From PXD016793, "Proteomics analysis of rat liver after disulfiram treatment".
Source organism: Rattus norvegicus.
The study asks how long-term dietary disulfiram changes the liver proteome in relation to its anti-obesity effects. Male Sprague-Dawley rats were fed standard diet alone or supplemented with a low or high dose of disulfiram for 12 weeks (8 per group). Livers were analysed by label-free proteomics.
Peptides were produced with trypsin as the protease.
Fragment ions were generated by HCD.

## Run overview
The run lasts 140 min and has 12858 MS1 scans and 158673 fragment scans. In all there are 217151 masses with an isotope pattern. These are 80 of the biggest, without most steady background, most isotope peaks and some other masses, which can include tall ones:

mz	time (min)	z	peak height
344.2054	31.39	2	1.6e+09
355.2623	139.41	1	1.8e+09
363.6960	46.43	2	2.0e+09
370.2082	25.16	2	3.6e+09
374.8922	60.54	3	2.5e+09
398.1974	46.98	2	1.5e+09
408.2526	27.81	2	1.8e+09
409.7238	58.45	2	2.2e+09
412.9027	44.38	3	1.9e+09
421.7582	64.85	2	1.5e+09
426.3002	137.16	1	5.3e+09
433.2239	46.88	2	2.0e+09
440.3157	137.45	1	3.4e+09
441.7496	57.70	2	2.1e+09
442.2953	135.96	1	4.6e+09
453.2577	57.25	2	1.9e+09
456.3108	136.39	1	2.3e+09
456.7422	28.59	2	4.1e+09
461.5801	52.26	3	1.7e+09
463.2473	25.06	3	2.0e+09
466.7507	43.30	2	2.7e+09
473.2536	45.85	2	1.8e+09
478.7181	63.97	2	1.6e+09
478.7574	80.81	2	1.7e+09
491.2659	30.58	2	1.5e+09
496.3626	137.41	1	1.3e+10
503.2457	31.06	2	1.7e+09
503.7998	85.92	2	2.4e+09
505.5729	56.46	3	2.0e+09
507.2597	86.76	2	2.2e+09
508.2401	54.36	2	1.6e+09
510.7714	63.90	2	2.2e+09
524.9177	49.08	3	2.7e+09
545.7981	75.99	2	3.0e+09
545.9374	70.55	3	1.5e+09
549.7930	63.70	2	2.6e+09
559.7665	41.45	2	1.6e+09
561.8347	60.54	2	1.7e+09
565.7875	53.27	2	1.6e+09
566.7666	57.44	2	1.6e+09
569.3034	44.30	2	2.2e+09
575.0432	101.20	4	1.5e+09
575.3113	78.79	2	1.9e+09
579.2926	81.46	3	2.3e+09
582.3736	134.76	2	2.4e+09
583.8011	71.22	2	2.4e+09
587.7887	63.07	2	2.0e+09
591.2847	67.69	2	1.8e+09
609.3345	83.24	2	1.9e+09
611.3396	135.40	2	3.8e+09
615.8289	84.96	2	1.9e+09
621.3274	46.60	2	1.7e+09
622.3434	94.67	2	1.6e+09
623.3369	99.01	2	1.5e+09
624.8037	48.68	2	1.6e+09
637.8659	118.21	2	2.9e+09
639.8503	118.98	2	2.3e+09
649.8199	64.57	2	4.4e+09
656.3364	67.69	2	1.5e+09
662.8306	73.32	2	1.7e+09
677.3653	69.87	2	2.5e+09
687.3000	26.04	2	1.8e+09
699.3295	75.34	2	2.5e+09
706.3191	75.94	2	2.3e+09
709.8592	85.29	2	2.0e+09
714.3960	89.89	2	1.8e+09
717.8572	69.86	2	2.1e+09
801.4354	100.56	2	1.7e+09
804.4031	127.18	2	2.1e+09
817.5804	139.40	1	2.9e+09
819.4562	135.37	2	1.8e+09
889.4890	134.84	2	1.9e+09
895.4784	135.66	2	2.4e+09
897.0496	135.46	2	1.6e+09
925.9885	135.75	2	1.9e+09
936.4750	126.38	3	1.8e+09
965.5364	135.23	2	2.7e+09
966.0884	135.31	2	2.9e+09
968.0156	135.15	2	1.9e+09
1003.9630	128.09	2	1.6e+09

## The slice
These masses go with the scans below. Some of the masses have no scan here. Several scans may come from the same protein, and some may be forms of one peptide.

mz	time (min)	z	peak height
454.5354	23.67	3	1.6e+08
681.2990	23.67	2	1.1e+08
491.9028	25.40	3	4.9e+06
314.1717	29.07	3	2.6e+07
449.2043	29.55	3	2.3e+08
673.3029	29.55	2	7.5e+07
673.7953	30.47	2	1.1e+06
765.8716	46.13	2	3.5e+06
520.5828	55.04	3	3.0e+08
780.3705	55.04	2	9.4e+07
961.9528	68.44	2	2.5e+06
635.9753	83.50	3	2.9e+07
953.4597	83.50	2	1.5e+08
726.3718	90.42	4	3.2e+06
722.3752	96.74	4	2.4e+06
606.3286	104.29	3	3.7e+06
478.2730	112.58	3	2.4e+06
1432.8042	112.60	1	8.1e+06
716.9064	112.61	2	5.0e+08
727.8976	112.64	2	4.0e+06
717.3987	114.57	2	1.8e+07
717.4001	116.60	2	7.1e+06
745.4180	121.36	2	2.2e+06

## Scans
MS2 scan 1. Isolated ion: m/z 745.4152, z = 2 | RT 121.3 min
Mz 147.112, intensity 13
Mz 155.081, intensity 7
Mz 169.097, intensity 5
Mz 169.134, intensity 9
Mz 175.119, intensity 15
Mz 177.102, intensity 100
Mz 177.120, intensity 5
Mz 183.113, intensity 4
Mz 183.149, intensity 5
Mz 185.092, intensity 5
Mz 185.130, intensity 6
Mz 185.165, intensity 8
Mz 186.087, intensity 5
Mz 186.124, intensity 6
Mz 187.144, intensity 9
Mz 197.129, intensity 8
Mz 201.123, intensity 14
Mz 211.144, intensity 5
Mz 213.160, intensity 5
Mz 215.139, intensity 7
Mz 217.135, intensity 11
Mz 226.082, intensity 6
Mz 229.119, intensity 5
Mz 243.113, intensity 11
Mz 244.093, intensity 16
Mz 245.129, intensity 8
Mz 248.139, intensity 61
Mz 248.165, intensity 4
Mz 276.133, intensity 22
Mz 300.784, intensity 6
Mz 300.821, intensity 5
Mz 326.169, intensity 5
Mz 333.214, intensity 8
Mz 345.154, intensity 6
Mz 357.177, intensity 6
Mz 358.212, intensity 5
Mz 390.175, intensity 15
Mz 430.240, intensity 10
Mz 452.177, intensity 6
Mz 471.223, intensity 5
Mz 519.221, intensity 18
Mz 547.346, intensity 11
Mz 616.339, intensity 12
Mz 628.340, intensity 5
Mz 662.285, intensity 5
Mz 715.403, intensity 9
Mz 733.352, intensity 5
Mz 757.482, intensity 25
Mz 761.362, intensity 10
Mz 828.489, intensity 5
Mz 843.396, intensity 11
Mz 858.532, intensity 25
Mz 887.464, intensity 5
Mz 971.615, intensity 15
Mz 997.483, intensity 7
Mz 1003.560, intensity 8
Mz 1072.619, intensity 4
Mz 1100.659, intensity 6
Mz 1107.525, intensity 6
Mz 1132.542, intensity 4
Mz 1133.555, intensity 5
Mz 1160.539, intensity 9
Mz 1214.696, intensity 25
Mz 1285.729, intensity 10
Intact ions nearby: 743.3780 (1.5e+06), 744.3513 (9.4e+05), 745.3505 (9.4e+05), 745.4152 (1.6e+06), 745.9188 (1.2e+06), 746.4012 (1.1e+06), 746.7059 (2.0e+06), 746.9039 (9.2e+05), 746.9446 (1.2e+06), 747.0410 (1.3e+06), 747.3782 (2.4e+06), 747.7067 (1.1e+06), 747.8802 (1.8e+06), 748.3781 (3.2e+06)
Fragment annotation:
| m/z | ion |
|---|---|
| 147.112 | y1 |
| 177.102 | a1 |
| 183.113 | int IS-H2O |
| 183.149 | int PI-CO |
| 186.087 | int AN |
| 187.144 | int IT-CO |
| 197.129 | int IT-H2O |
| 201.123 | int IS |
| 211.144 | int PI |
| 215.139 | int IT |
| 226.082 | int NE-H2O |
| 244.093 | int NE |
| 248.139 | a2 |
| 276.133 | b2 |
| 333.214 | y3 |
| 357.177 | int NEI |
| 390.175 | b3 |
| 519.221 | b4 |
| 547.346 | y5 |
| 733.352 | b6 |
| 757.482 | y7 |
| 858.532 | y8 |
| 971.615 | y9 |
| 1100.659 | y10 |
| 1214.696 | y11 |
| 1285.729 | y12 |
Plausible peptides:
1) (+57.02)-FANEITPITISVK: highly likely

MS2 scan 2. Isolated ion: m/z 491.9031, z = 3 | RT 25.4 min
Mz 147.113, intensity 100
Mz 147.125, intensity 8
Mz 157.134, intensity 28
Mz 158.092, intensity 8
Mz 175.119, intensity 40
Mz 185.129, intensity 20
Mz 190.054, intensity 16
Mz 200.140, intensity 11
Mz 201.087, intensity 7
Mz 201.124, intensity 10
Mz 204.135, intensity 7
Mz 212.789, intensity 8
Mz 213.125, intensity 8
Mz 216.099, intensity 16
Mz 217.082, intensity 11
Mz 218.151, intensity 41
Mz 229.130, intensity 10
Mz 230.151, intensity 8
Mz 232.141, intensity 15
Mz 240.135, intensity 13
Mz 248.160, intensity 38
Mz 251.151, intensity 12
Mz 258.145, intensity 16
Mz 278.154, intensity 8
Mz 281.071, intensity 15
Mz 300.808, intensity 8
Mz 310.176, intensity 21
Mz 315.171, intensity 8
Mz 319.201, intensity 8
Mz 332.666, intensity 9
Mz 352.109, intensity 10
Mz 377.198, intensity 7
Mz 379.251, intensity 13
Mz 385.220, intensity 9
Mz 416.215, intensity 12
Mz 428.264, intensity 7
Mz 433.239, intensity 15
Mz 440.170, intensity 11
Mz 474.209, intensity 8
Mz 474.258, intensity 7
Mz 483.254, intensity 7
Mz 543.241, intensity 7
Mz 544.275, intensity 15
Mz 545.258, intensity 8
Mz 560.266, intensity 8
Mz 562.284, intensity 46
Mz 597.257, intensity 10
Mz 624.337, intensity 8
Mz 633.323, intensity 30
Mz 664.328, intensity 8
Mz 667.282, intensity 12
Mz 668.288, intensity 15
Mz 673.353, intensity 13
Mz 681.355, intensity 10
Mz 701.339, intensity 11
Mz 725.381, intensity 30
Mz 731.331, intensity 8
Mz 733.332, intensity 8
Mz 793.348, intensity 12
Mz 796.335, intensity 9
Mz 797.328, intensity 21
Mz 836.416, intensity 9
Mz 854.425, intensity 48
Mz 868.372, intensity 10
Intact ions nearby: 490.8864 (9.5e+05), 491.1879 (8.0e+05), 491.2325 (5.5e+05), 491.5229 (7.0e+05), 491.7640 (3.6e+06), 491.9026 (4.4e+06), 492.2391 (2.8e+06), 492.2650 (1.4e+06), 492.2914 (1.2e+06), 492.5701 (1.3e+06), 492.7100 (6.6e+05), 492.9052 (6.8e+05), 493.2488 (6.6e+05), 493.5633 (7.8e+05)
Fragment annotation:
| m/z | ion |
|---|---|
| 147.113 | y1 |
| 200.140 | y2-H2O |
| 201.124 | y2-NH3 |
| 218.151 | y2 |
| 319.201 | y3 |
| 332.666 | b6-NH3^2+ |
| 379.251 | b3 |
| 416.215 | y4-NH3 |
| 433.239 | y4 |
| 440.170 | int HMGN |
| 544.275 | y5-H2O |
| 545.258 | y5-NH3 |
| 562.284 | y5 |
| 633.323 | y6 |
| 664.328 | b6-NH3 |
| 681.355 | b6 |
| 793.348 | y7 |
Plausible peptides:
1) KIHMGNC(+57.02)AENTAK: almost certain

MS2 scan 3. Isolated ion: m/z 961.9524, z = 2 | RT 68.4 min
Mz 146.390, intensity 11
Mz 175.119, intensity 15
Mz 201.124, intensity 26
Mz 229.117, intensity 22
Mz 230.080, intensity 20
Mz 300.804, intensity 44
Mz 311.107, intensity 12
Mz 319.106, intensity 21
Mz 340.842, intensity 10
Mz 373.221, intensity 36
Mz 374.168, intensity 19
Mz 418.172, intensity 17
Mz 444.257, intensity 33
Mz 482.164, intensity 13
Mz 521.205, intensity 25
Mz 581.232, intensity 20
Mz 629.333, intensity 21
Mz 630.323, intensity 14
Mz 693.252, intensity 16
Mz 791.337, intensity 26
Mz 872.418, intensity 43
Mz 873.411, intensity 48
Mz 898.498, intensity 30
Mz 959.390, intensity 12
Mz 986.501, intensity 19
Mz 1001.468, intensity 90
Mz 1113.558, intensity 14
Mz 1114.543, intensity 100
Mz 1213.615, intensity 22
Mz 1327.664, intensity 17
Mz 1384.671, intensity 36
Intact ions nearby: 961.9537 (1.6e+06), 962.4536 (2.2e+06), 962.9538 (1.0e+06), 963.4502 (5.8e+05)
Fragment annotation:
| m/z | ion |
|---|---|
| 175.119 | y1 |
| 201.124 | a2 |
| 229.117 | b2 |
| 311.107 | int YM(+15.99) |
| 319.106 | int M(+15.99)GN |
| 373.221 | y3 |
| 374.168 | b3-H2O |
| 418.172 | int M(+15.99)GNV |
| 444.257 | y4 |
| 521.205 | b4-H2O |
| 629.333 | y6 |
| 693.252 | b6-NH3 |
| 791.337 | b7-H2O |
| 872.418 | y9 |
| 1001.468 | y10 |
| 1114.543 | y11 |
| 1213.615 | y12 |
| 1327.664 | y13 |
| 1384.671 | y14 |
Plausible peptides:
1) EVYM(+15.99)GNVIQ(+0.98)GGEGQAPTR: more likely than not
2) EVYM(+15.99)GNVIQGGEGQ(+0.98)APTR: less likely

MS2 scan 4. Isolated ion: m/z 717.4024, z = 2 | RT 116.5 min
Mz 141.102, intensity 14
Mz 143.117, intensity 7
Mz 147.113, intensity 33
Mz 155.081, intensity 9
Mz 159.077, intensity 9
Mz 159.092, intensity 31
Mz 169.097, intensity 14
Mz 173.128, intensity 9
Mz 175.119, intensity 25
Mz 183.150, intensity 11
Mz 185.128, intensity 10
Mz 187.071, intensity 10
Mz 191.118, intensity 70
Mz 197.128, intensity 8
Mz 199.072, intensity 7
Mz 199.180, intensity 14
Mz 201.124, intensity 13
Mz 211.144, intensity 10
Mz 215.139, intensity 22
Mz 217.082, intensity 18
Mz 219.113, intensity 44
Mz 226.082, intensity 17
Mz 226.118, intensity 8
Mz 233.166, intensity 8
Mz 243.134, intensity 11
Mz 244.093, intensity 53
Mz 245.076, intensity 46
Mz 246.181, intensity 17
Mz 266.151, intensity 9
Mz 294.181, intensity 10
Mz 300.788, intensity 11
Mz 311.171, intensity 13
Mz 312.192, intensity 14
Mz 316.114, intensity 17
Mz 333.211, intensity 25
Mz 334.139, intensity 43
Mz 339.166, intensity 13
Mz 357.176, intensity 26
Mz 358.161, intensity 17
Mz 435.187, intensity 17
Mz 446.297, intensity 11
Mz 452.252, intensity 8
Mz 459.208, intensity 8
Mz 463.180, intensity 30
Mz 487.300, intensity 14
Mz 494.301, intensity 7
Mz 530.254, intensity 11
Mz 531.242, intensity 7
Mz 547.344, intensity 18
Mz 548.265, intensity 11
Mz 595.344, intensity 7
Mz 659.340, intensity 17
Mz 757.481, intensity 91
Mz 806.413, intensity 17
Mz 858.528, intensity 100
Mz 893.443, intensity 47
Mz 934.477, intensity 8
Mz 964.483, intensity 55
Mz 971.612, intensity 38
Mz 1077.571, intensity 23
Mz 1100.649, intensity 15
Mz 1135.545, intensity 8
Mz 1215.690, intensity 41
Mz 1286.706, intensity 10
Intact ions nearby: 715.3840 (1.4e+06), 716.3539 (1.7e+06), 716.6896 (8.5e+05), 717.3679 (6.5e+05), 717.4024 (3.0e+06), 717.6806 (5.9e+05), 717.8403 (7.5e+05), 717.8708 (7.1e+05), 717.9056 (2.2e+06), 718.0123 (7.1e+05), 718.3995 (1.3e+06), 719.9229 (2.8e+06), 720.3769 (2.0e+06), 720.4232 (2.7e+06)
Against scan 1, this peptide measures about 56.03 Da lighter. The peaks in common include scan 1's y1, y3, y5, y7, y8, y9 and y10.
Fragment annotation:
| m/z | ion |
|---|---|
| 147.113 | y1 |
| 159.077 | int AN(+0.98)-CO |
| 173.128 | int IS-CO |
| 183.150 | int PI-CO |
| 187.071 | int AN(+0.98) |
| 191.118 | a2 |
| 197.128 | int IT-H2O |
| 201.124 | int IS |
| 211.144 | int PI |
| 215.139 | int IT |
| 217.082 | int N(+0.98)E-CO |
| 219.113 | b2 |
| 243.134 | int EI |
| 245.076 | int N(+0.98)E |
| 246.181 | y2 |
| 294.181 | int ITP-H2O |
| 312.192 | int ITP |
| 316.114 | int AN(+0.98)E |
| 333.211 | y3 |
| 334.139 | b3 |
| 358.161 | int N(+0.98)EI |
| 435.187 | a4 |
| 446.297 | y4 |
| 459.208 | int N(+0.98)EIT |
| 463.180 | b4 |
| 547.344 | y5 |
| 757.481 | y7 |
| 858.528 | y8 |
| 971.612 | y9 |
| 1100.649 | y10 |
| 1215.690 | y11 |
| 1286.706 | y12 |
Plausible peptides:
1) FAN(+0.98)EITPITISVK: almost certain

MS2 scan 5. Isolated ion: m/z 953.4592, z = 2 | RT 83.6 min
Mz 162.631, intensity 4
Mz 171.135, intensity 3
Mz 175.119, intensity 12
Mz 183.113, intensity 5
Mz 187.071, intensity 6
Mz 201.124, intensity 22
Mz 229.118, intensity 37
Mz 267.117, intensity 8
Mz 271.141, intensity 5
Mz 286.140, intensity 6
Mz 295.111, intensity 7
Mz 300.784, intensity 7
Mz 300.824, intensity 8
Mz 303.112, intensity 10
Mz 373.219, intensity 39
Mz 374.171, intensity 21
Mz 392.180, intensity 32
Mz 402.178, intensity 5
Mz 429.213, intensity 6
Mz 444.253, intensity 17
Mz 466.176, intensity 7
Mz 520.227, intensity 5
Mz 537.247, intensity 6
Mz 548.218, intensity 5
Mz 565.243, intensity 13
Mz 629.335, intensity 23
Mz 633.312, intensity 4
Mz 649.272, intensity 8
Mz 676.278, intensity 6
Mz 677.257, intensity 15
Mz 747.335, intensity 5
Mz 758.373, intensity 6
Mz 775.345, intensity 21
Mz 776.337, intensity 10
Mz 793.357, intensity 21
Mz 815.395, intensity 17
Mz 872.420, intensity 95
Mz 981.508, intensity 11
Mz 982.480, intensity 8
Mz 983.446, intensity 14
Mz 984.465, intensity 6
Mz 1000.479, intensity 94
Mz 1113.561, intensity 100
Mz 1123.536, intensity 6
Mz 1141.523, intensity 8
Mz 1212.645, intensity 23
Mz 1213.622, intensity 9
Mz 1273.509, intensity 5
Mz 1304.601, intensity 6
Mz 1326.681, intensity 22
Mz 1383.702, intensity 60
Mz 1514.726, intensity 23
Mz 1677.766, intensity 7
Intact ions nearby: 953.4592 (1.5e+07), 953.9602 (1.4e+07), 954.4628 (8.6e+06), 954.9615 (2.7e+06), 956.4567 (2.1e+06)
Fragment annotation:
| m/z | ion |
|---|---|
| 175.119 | y1 |
| 187.071 | int GE |
| 201.124 | a2 |
| 229.118 | b2 |
| 267.117 | int YM-CO |
| 271.141 | int GNV |
| 295.111 | int YM |
| 303.112 | int MGN |
| 373.219 | y3 |
| 374.171 | b3-H2O |
| 392.180 | b3 |
| 402.178 | int MGNV |
| 444.253 | y4 |
| 466.176 | int YMGN |
| 629.335 | y6 |
| 676.278 | b6-H2O |
| 677.257 | b6-NH3 |
| 758.373 | y7 |
| 775.345 | b7-H2O |
| 776.337 | b7-NH3 |
| 793.357 | b7 |
| 815.395 | y8 |
| 872.420 | y9 |
| 982.480 | y10-H2O |
| 983.446 | y10-NH3 |
| 1000.479 | y10 |
| 1113.561 | y11 |
| 1212.645 | y12 |
| 1326.681 | y13 |
| 1383.702 | y14 |
| 1514.726 | y15 |
Plausible peptides:
1) EVYMGNVIQGGEGQAPTR: almost certain

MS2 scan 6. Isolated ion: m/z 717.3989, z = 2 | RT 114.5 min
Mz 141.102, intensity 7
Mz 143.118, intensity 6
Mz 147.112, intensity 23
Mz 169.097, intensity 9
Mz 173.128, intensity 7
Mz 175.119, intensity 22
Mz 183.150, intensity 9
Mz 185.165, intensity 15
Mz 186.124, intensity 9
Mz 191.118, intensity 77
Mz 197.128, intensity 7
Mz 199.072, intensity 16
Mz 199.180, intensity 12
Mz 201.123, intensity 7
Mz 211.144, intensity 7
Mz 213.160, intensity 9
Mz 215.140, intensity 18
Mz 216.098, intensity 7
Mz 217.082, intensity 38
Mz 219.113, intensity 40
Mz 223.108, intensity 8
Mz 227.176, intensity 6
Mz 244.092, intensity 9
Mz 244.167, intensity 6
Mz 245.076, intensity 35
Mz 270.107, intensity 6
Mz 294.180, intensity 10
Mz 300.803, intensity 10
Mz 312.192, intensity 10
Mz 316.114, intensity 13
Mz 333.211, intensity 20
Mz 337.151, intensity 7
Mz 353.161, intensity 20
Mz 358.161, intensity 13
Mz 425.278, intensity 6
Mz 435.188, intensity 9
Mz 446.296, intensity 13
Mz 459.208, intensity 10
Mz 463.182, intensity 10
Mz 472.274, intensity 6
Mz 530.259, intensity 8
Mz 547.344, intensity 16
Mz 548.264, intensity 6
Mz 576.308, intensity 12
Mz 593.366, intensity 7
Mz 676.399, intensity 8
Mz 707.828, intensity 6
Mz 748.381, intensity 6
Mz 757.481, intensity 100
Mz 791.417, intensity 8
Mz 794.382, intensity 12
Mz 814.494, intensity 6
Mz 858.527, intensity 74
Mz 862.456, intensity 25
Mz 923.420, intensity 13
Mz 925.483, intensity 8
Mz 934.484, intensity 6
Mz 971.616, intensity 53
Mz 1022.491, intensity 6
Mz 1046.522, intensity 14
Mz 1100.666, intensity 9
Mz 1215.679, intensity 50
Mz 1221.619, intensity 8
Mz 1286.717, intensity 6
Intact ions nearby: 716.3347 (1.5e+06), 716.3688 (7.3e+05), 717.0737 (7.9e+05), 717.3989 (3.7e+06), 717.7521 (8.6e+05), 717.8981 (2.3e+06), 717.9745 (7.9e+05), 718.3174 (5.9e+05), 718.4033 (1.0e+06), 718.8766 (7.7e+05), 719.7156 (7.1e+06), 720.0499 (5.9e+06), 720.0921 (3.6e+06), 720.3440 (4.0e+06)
Same precursor as scan 4, but 2 min earlier. The peaks in common include scan 4's y3, y4, y5, y7, y8, y9, y11 and y12.
Fragment annotation:
| m/z | ion |
|---|---|
| 147.112 | y1 |
| 173.128 | int IS-CO |
| 183.150 | int PI-CO |
| 191.118 | a2 |
| 197.128 | int IT-H2O |
| 201.123 | int IS |
| 211.144 | int PI |
| 215.140 | int IT |
| 217.082 | int N(+0.98)E-CO |
| 219.113 | b2 |
| 245.076 | int N(+0.98)E |
| 294.180 | int ITP-H2O |
| 312.192 | int ITP |
| 316.114 | int AN(+0.98)E |
| 333.211 | y3 |
| 358.161 | int N(+0.98)EI |
| 425.278 | int ITPI |
| 435.188 | a4 |
| 446.296 | y4 |
| 459.208 | int N(+0.98)EIT |
| 463.182 | b4 |
| 547.344 | y5 |
| 757.481 | y7 |
| 858.527 | y8 |
| 971.616 | y9 |
| 1215.679 | y11 |
| 1286.717 | y12 |
Plausible peptides:
1) FAN(+0.98)EITPITISVK: almost certain

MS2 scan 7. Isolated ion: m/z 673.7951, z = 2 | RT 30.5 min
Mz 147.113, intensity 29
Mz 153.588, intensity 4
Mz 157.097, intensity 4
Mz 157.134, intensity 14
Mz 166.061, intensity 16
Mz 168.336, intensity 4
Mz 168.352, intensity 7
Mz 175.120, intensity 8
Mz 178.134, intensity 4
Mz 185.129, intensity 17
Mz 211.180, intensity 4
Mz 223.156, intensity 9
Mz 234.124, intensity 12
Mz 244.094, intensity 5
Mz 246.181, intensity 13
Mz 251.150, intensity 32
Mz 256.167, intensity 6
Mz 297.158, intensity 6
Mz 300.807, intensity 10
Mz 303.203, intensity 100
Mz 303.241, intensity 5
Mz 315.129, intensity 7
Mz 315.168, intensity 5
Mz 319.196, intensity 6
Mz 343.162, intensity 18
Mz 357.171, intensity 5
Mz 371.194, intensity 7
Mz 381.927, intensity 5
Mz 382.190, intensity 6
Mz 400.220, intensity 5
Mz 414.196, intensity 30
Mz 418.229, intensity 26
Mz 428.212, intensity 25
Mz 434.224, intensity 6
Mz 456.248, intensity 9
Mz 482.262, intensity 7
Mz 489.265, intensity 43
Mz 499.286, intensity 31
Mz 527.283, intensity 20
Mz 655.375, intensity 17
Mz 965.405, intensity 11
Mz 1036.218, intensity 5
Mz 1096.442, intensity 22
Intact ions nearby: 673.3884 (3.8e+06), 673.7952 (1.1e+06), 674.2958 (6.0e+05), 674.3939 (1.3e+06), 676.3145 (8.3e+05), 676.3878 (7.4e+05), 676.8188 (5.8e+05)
Fragment annotation:
| m/z | ion |
|---|---|
| 147.113 | y1 |
| 223.156 | a2 |
| 251.150 | b2 |
| 319.196 | y3 |
| 382.190 | b3 |
| 434.224 | y4 |
| 965.405 | y9 |
| 1096.442 | y10 |
Plausible peptides:
1) IHMGNC(+57.02)AEN(+0.98)TAK: more likely than not

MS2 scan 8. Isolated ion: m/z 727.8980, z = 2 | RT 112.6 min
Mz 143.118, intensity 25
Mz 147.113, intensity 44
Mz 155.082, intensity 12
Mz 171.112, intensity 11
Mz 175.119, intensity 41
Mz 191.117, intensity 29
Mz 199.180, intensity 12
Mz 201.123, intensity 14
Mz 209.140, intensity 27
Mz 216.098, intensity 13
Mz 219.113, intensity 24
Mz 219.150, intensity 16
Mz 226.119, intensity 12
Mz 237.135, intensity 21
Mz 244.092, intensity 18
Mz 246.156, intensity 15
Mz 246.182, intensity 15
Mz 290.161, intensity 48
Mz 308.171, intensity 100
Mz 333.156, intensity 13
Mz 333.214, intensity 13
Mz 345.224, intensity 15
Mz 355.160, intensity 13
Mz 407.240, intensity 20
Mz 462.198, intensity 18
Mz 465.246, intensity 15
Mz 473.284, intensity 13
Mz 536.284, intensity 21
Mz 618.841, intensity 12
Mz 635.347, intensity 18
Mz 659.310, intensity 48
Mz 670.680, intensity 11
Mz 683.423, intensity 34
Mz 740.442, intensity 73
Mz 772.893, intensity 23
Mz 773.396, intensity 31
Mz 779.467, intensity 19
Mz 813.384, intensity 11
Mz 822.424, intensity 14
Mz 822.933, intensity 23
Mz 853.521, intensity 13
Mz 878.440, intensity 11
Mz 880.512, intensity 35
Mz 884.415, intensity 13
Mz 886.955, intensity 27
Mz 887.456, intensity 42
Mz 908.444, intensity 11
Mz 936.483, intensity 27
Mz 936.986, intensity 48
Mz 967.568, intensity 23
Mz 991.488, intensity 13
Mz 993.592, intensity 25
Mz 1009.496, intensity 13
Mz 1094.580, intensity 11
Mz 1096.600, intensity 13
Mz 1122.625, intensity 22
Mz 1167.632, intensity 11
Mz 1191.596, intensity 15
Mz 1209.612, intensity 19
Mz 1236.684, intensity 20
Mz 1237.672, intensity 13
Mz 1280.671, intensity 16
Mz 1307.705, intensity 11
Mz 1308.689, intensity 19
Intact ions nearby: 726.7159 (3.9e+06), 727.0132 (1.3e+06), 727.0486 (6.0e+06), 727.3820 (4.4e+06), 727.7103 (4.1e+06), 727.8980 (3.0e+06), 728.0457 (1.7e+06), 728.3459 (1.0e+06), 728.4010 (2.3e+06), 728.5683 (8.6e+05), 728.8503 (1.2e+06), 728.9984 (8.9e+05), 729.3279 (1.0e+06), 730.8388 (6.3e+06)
Fragment annotation: none
Plausible peptides: unknown

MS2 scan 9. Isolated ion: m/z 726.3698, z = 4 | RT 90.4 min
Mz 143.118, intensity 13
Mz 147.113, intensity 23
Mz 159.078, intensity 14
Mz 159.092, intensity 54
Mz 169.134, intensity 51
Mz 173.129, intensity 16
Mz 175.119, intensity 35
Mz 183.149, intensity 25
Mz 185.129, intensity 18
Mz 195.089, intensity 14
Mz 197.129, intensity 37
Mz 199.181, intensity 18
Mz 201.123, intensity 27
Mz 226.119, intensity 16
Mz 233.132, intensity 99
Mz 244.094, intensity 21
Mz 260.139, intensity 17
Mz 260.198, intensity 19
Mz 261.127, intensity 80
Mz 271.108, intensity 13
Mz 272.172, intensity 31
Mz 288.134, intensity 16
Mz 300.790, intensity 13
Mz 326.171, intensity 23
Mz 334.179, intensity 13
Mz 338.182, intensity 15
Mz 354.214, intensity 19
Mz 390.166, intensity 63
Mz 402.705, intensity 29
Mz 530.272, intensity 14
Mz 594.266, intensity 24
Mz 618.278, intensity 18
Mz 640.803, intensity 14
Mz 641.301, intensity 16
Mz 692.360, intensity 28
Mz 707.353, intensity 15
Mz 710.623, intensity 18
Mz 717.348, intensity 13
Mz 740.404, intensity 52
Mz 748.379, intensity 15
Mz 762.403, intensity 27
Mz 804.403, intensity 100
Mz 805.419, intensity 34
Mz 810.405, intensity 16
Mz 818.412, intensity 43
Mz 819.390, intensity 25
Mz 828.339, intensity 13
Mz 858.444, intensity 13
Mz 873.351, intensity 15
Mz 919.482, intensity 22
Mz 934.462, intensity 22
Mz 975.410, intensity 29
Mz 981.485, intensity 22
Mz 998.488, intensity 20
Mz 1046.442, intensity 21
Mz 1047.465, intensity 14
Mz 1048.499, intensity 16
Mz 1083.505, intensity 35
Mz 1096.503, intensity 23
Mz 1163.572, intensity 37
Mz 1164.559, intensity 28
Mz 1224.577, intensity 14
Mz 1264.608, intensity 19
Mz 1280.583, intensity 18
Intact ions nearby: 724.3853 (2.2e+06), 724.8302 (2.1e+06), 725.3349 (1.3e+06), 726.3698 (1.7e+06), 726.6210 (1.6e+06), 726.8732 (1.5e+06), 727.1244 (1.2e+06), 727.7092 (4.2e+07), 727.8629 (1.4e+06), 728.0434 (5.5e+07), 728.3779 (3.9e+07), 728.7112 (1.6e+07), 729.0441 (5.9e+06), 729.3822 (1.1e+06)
Fragment annotation:
| m/z | ion |
|---|---|
| 175.119 | y1 |
| 197.129 | b2-CH4SO |
| 233.132 | a2 |
| 261.127 | b2 |
| 326.171 | b3-CH4SO |
| 354.214 | int PQK |
| 390.166 | b3 |
| 402.705 | y8^2+ |
| 594.266 | y6 |
| 618.278 | b5 |
| 707.353 | y7 |
| 740.404 | y8-CH4SO |
| 762.403 | y23^3+ |
| 804.403 | y8 |
| 810.405 | y17^2+ |
| 998.488 | y10 |
Plausible peptides:
1) M(+15.99)LEIDPQKVNVHGGAVSLGHPIGM(+15.99)SGAR: highly likely

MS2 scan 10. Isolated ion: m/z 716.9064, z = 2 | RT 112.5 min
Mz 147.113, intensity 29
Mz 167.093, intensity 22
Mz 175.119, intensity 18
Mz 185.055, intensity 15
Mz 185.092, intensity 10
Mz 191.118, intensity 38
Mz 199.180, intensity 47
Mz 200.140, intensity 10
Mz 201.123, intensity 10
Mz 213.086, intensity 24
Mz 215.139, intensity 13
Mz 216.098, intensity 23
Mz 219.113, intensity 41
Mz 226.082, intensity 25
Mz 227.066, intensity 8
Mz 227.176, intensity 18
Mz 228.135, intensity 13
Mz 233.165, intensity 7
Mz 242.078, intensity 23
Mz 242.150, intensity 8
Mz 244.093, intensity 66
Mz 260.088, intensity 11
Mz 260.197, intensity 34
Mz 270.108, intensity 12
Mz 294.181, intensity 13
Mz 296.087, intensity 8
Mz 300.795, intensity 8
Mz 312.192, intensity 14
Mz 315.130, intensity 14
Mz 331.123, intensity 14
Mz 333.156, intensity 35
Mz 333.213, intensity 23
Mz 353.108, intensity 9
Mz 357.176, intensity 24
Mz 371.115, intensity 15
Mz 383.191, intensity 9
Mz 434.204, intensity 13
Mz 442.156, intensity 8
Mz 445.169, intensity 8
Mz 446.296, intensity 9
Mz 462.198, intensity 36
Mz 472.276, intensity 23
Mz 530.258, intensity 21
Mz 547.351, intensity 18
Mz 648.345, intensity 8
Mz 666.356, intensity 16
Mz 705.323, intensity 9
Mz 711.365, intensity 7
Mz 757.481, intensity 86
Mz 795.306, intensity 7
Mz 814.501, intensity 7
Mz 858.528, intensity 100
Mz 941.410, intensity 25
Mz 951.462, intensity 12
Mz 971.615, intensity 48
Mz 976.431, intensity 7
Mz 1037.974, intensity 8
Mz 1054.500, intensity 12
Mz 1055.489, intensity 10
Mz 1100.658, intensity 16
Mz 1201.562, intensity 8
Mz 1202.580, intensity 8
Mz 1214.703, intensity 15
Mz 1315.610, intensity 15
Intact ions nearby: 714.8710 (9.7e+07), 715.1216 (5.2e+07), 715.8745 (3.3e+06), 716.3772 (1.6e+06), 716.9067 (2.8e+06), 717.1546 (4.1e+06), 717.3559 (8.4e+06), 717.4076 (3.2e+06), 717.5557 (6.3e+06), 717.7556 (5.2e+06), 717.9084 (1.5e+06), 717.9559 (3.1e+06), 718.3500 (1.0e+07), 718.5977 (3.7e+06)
Compared with scan 1, the neutral mass is about 57.02 Da lighter. Shared peaks include that scan's y1, y3, y7, y8, y9, y10 and y11. Shifted by that mass: that scan's b2 to 219.113, b3 to 333.156, b4 to 462.198.
Fragment annotation:
| m/z | ion |
|---|---|
| 147.113 | y1 |
| 191.118 | a2 |
| 219.113 | b2 |
| 294.181 | int ITP-H2O |
| 312.192 | int ITP |
| 315.130 | int ANE |
| 333.156 | b3 |
| 333.213 | y3 |
| 357.176 | int NEI |
| 434.204 | a4 |
| 445.169 | b4-NH3 |
| 446.296 | y4 |
| 462.198 | b4 |
| 757.481 | y7 |
| 858.528 | y8 |
| 971.615 | y9 |
| 1100.658 | y10 |
| 1214.703 | y11 |
Plausible peptides:
1) FANEITPITISVK: almost certain

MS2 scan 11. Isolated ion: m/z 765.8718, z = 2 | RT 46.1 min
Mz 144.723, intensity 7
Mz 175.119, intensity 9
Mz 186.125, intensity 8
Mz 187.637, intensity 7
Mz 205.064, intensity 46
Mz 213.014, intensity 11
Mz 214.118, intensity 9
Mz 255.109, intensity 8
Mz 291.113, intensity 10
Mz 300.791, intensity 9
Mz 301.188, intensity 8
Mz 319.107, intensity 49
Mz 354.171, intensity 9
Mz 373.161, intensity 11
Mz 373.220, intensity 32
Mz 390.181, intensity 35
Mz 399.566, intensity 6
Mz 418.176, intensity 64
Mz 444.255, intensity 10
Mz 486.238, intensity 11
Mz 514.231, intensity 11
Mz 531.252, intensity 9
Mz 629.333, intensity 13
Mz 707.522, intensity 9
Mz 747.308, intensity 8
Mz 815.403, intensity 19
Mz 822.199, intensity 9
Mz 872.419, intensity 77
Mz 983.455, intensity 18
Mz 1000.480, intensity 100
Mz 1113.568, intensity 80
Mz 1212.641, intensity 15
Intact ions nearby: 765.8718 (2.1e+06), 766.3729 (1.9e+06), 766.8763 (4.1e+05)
Against scan 5, this peptide measures about 375.17 Da lighter. Shared peaks include that scan's y3, y4, y6, y8, y9, y10, y11 and y12. Shifted by that mass: scan 5's b7 to 418.176 (b4 here).
Fragment annotation:
| m/z | ion |
|---|---|
| 175.119 | y1 |
| 186.125 | int NV-CO |
| 205.064 | b2 |
| 214.118 | int NV |
| 255.109 | b3-CH4SO |
| 291.113 | a3 |
| 319.107 | b3 |
| 373.220 | y3 |
| 390.181 | a4 |
| 418.176 | b4 |
| 444.255 | y4 |
| 514.231 | b5-NH3 |
| 531.252 | b5 |
| 629.333 | y6 |
| 815.403 | y8 |
| 872.419 | y9 |
| 983.455 | y10-NH3 |
| 1000.480 | y10 |
| 1113.568 | y11 |
| 1212.641 | y12 |
Plausible peptides:
1) M(+15.99)GNVIQGGEGQAPTR: almost certain

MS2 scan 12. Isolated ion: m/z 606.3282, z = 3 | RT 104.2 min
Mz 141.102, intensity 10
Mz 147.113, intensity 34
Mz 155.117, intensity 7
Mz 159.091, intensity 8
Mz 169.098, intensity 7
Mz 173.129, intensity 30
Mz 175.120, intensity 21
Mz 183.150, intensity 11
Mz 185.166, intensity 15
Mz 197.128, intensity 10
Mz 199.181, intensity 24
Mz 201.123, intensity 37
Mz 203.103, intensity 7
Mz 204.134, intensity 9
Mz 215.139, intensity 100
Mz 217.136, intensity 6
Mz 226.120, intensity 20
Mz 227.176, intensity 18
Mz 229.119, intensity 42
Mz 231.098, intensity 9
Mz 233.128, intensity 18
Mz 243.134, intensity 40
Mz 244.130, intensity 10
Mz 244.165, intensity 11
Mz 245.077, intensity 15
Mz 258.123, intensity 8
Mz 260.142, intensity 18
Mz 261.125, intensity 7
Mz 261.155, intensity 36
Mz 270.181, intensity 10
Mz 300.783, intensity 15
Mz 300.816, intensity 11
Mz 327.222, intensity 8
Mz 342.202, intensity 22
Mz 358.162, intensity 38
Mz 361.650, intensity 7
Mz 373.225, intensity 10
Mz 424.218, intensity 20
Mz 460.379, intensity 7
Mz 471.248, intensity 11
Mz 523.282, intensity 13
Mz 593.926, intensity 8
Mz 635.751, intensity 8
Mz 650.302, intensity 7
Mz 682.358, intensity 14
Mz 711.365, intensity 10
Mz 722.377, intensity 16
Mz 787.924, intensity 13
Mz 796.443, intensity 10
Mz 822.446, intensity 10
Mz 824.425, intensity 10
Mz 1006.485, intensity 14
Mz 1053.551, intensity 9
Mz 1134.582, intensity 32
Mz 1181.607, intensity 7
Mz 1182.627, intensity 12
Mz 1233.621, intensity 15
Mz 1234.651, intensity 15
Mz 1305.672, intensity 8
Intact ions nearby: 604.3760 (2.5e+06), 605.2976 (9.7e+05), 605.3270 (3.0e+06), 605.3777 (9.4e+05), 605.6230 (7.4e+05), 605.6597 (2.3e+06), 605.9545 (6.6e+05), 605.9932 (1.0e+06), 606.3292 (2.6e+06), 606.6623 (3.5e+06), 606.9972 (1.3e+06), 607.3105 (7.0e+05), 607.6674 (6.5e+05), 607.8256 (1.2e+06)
Fragment annotation:
| m/z | ion |
|---|---|
| 147.113 | y1 |
| 215.139 | a2 |
| 243.134 | b2 |
| 244.130 | y2-NH3 |
| 261.155 | y2 |
| 342.202 | int DLI |
| 358.162 | b3 |
| 424.218 | y3 |
| 471.248 | b4 |
| 523.282 | y4 |
| 787.924 | y14^2+ |
| 1006.485 | y9 |
| 1134.582 | y10 |
Plausible peptides:
1) LEDLIVKD(-18.01)GLTDVYNK: less likely
2) LEDLIVKDGLTD(-18.01)VYNK: less likely
3) LEDLIVKDGLT(-18.01)DVYNK: less likely

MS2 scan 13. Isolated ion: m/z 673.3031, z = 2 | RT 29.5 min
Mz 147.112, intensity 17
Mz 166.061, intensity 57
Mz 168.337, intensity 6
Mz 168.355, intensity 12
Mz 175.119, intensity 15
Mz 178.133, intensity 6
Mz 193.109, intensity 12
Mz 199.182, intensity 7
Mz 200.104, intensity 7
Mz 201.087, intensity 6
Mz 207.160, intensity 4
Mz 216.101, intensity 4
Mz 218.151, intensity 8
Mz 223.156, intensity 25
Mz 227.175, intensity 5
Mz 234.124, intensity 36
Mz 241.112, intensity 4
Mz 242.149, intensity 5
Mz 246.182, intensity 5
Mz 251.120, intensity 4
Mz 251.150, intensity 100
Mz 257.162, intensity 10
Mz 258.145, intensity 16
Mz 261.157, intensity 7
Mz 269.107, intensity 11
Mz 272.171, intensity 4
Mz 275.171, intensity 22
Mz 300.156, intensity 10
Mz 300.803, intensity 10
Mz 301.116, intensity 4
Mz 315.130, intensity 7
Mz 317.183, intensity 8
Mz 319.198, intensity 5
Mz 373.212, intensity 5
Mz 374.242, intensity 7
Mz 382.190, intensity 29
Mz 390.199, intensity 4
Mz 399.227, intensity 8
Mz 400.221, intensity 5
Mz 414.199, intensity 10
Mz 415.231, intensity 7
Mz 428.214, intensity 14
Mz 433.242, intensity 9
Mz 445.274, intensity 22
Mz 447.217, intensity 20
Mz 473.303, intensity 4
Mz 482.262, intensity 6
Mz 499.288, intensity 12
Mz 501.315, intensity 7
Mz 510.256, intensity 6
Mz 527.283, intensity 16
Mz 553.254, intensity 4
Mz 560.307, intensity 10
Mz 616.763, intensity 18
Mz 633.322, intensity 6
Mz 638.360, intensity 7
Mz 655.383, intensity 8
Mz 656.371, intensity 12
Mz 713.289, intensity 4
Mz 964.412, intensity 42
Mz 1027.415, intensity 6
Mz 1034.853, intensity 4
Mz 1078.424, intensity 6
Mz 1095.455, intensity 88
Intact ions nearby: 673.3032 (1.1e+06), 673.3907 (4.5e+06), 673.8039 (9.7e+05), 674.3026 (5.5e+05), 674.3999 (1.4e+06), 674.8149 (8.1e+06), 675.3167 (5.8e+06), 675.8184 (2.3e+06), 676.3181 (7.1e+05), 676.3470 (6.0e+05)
Against scan 2, this peptide measures about 128.10 Da lighter. Shared peaks include that scan's y1, y2, y3, y4 and y6. Moved by the same mass: that scan's b3 to 251.150 (b2 here), b6 to 553.254 (b5 here).
Fragment annotation:
| m/z | ion |
|---|---|
| 147.112 | y1 |
| 201.087 | int AE |
| 218.151 | y2 |
| 223.156 | a2 |
| 241.112 | int HM-CO |
| 251.150 | b2 |
| 269.107 | int HM |
| 315.130 | int AEN |
| 319.198 | y3 |
| 382.190 | b3 |
| 415.231 | y4-H2O |
| 433.242 | y4 |
| 553.254 | b5 |
| 616.763 | y11^2+ |
| 633.322 | y6 |
| 713.289 | b6 |
| 964.412 | y9 |
| 1027.415 | b9 |
| 1078.424 | y10-NH3 |
| 1095.455 | y10 |
Plausible peptides:
1) IHMGNC(+57.02)AENTAK: almost certain

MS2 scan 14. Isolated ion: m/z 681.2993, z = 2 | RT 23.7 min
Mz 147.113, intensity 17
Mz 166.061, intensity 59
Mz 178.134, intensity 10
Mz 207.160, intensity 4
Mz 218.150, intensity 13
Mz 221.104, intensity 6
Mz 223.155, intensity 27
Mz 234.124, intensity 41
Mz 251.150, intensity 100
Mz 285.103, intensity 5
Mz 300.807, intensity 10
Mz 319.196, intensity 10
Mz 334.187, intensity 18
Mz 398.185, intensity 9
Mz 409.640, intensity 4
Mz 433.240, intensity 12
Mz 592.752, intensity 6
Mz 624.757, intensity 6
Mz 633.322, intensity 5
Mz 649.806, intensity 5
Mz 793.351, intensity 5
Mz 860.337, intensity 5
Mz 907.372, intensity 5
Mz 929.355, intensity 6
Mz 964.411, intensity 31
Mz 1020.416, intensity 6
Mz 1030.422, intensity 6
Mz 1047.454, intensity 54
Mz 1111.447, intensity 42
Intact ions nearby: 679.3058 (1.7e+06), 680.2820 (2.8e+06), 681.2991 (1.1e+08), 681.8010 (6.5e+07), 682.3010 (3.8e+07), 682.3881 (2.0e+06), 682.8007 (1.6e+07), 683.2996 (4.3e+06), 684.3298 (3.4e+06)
Against scan 13, the neutral mass is about 15.99 Da heavier. Shared peaks include that scan's b2, y1, y2, y3, y4, y6 and y9. Shifted by that mass, divided by the ion's charge: that scan's b3 to 398.185, y10 to 1111.447, y11^2+ to 624.757.
Fragment annotation:
| m/z | ion |
|---|---|
| 147.113 | y1 |
| 218.150 | y2 |
| 223.155 | a2 |
| 251.150 | b2 |
| 285.103 | int HM(+15.99) |
| 319.196 | y3 |
| 334.187 | b3-CH4SO |
| 398.185 | b3 |
| 433.240 | y4 |
| 624.757 | y11^2+ |
| 633.322 | y6 |
| 793.351 | y7 |
| 929.355 | b8 |
| 964.411 | y9 |
| 1047.454 | y10-CH4SO |
| 1111.447 | y10 |
Plausible peptides:
1) IHM(+15.99)GNC(+57.02)AENTAK: almost certain

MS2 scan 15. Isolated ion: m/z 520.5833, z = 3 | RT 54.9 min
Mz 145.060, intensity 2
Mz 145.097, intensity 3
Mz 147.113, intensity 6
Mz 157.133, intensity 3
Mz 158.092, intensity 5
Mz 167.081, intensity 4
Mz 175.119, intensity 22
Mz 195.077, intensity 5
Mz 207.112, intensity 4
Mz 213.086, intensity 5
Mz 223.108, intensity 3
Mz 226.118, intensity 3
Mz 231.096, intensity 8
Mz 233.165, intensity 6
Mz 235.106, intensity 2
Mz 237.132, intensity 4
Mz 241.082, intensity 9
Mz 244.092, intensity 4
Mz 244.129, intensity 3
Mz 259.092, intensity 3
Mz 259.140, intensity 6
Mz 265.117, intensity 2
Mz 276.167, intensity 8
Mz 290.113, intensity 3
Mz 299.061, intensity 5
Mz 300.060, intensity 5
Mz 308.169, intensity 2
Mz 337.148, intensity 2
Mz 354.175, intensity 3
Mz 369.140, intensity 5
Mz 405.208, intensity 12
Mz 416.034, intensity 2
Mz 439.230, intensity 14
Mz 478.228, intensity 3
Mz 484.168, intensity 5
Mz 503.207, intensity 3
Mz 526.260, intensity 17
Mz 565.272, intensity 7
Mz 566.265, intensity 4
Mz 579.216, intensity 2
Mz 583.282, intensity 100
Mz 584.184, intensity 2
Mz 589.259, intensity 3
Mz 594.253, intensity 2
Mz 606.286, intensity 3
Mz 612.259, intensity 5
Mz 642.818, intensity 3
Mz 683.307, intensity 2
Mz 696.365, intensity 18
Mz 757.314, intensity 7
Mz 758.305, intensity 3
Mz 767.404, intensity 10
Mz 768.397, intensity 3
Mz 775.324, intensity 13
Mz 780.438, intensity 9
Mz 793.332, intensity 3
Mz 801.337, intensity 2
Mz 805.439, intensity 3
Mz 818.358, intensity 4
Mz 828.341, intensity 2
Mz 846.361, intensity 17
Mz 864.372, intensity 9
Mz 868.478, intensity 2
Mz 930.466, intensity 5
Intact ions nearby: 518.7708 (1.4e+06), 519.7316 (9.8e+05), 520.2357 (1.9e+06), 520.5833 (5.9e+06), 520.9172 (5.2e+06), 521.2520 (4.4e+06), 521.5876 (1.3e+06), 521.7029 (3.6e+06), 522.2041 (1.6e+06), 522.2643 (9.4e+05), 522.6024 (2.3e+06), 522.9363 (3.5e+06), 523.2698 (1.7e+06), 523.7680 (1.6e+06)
Fragment annotation:
| m/z | ion |
|---|---|
| 145.060 | int GS |
| 158.092 | y1-NH3 |
| 175.119 | y1 |
| 207.112 | int YA-CO |
| 231.096 | a2 |
| 235.106 | int YA |
| 241.082 | b2-H2O |
| 244.092 | int QD |
| 244.129 | int DK |
| 259.092 | b2 |
| 259.140 | y2-NH3 |
| 265.117 | int YT |
| 276.167 | y2 |
| 369.140 | b3-H2O |
| 439.230 | y3 |
| 478.228 | int DKYA |
| 484.168 | b4-H2O |
| 526.260 | y4 |
| 565.272 | y5-H2O |
| 583.282 | y5 |
| 612.259 | b5-H2O |
| 642.818 | y11-NH3^2+ |
| 696.365 | y6 |
| 767.404 | y7 |
| 775.324 | b6-H2O |
| 793.332 | b6 |
| 846.361 | b7-H2O |
| 864.372 | b7 |
| 930.466 | y8 |
Plausible peptides:
1) EEQDKYAIGSYTR: almost certain

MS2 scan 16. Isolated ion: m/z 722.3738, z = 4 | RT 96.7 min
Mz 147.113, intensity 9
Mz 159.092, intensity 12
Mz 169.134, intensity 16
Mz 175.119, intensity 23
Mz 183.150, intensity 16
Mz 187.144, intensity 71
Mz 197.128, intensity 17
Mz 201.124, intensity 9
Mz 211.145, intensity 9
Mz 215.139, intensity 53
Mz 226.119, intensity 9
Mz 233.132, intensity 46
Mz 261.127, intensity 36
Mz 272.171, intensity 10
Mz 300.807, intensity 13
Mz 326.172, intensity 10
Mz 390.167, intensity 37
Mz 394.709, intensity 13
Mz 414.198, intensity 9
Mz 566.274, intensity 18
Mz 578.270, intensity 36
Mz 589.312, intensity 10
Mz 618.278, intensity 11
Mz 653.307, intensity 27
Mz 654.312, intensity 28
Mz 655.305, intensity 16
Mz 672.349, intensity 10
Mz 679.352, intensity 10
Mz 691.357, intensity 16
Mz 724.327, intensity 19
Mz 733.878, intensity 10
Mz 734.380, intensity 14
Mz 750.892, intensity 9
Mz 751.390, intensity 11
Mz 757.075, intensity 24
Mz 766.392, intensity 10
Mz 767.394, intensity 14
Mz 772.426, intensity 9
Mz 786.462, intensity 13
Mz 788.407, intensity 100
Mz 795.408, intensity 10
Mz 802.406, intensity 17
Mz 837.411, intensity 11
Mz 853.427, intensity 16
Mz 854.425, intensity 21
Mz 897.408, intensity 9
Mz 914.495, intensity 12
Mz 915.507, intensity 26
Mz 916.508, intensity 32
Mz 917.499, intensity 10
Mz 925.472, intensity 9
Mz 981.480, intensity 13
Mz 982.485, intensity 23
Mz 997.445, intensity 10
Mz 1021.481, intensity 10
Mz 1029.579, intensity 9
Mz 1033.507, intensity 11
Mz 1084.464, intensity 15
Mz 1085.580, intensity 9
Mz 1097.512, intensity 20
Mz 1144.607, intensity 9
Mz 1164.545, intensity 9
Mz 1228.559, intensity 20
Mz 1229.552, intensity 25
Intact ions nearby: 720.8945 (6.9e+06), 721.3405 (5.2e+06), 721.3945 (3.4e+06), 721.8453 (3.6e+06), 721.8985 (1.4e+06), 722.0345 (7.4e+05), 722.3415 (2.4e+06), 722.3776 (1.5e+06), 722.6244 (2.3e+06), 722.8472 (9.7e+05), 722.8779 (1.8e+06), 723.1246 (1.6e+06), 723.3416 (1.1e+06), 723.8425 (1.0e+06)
Relative to scan 9, this peptide measures about 15.98 Da lighter. Shared peaks include that scan's b2, b3, b5 and y1. Shifted by that mass, divided by the ion's charge: that scan's y6 to 578.270, y7 to 691.357, y8 to 788.407, y8^2+ to 394.709, y10 to 982.485.
Fragment annotation:
| m/z | ion |
|---|---|
| 175.119 | y1 |
| 197.128 | b2-CH4SO |
| 233.132 | a2 |
| 261.127 | b2 |
| 326.172 | b3-CH4SO |
| 390.167 | b3 |
| 394.709 | y8^2+ |
| 578.270 | y6 |
| 618.278 | b5 |
| 691.357 | y7 |
| 733.878 | y16^2+ |
| 734.380 | y16^2+ 13C |
| 757.075 | y23^3+ |
| 788.407 | y8 |
| 795.408 | y24^3+ |
| 802.406 | y17^2+ |
| 925.472 | y9 |
| 982.485 | y10 |
Plausible peptides:
1) M(+15.99)LEIDPQKVNVHGGAVSLGHPIGMSGAR: highly likely
Probably co-isolated: TIMDQSISPFM(+15.99)R (2+), giving b2 215.139, y4 566.274, y5 653.307, y6 766.392, y7 853.427, y8 981.480

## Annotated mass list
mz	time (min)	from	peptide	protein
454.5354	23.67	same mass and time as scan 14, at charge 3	IHM(+15.99)GNC(+57.02)AENTAK	Acat1
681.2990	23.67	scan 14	IHM(+15.99)GNC(+57.02)AENTAK	Acat1
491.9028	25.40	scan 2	KIHMGNC(+57.02)AENTAK	Acat1
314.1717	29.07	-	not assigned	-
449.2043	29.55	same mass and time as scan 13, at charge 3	IHMGNC(+57.02)AENTAK	Acat1
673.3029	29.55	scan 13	IHMGNC(+57.02)AENTAK	Acat1
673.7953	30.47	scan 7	IHMGNC(+57.02)AEN(+0.98)TAK (uncertain)	Acat1, if the peptide is right
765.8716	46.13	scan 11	M(+15.99)GNVIQGGEGQAPTR	Acat1
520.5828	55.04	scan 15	EEQDKYAIGSYTR	Acat1
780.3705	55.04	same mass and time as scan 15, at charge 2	EEQDKYAIGSYTR	Acat1
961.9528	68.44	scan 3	EVYM(+15.99)GNVIQ(+0.98)GGEGQAPTR (site uncertain)	Acat1
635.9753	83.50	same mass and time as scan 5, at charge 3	EVYMGNVIQGGEGQAPTR	Acat1
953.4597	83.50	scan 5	EVYMGNVIQGGEGQAPTR	Acat1
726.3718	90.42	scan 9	M(+15.99)LEIDPQKVNVHGGAVSLGHPIGM(+15.99)SGAR	Acat1
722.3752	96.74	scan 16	M(+15.99)LEIDPQKVNVHGGAVSLGHPIGMSGAR	Acat1
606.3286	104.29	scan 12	LEDLIVKD(-18.01)GLTDVYNK (site uncertain)	Acat1
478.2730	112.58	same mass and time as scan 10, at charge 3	FANEITPITISVK	Acat1
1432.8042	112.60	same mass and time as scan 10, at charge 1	FANEITPITISVK	Acat1
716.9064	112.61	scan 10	FANEITPITISVK	Acat1
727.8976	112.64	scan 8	not assigned	-
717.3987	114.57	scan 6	FAN(+0.98)EITPITISVK	Acat1
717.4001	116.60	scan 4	FAN(+0.98)EITPITISVK	Acat1
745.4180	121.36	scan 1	(+57.02)-FANEITPITISVK	Acat1

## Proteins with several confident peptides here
- Scans 1, 2, 3, 4, 5, 6, 9, 10, 11, 12, 13, 14, 15 and 16: 8 peptides of Acetyl-CoA acetyltransferase, mitochondrial (Acat1, P17764). These scans cover residues 85-102, 172-199, 206-218, 228-240 and 363-390 of its 424 residues. Scan 7 may belong here too.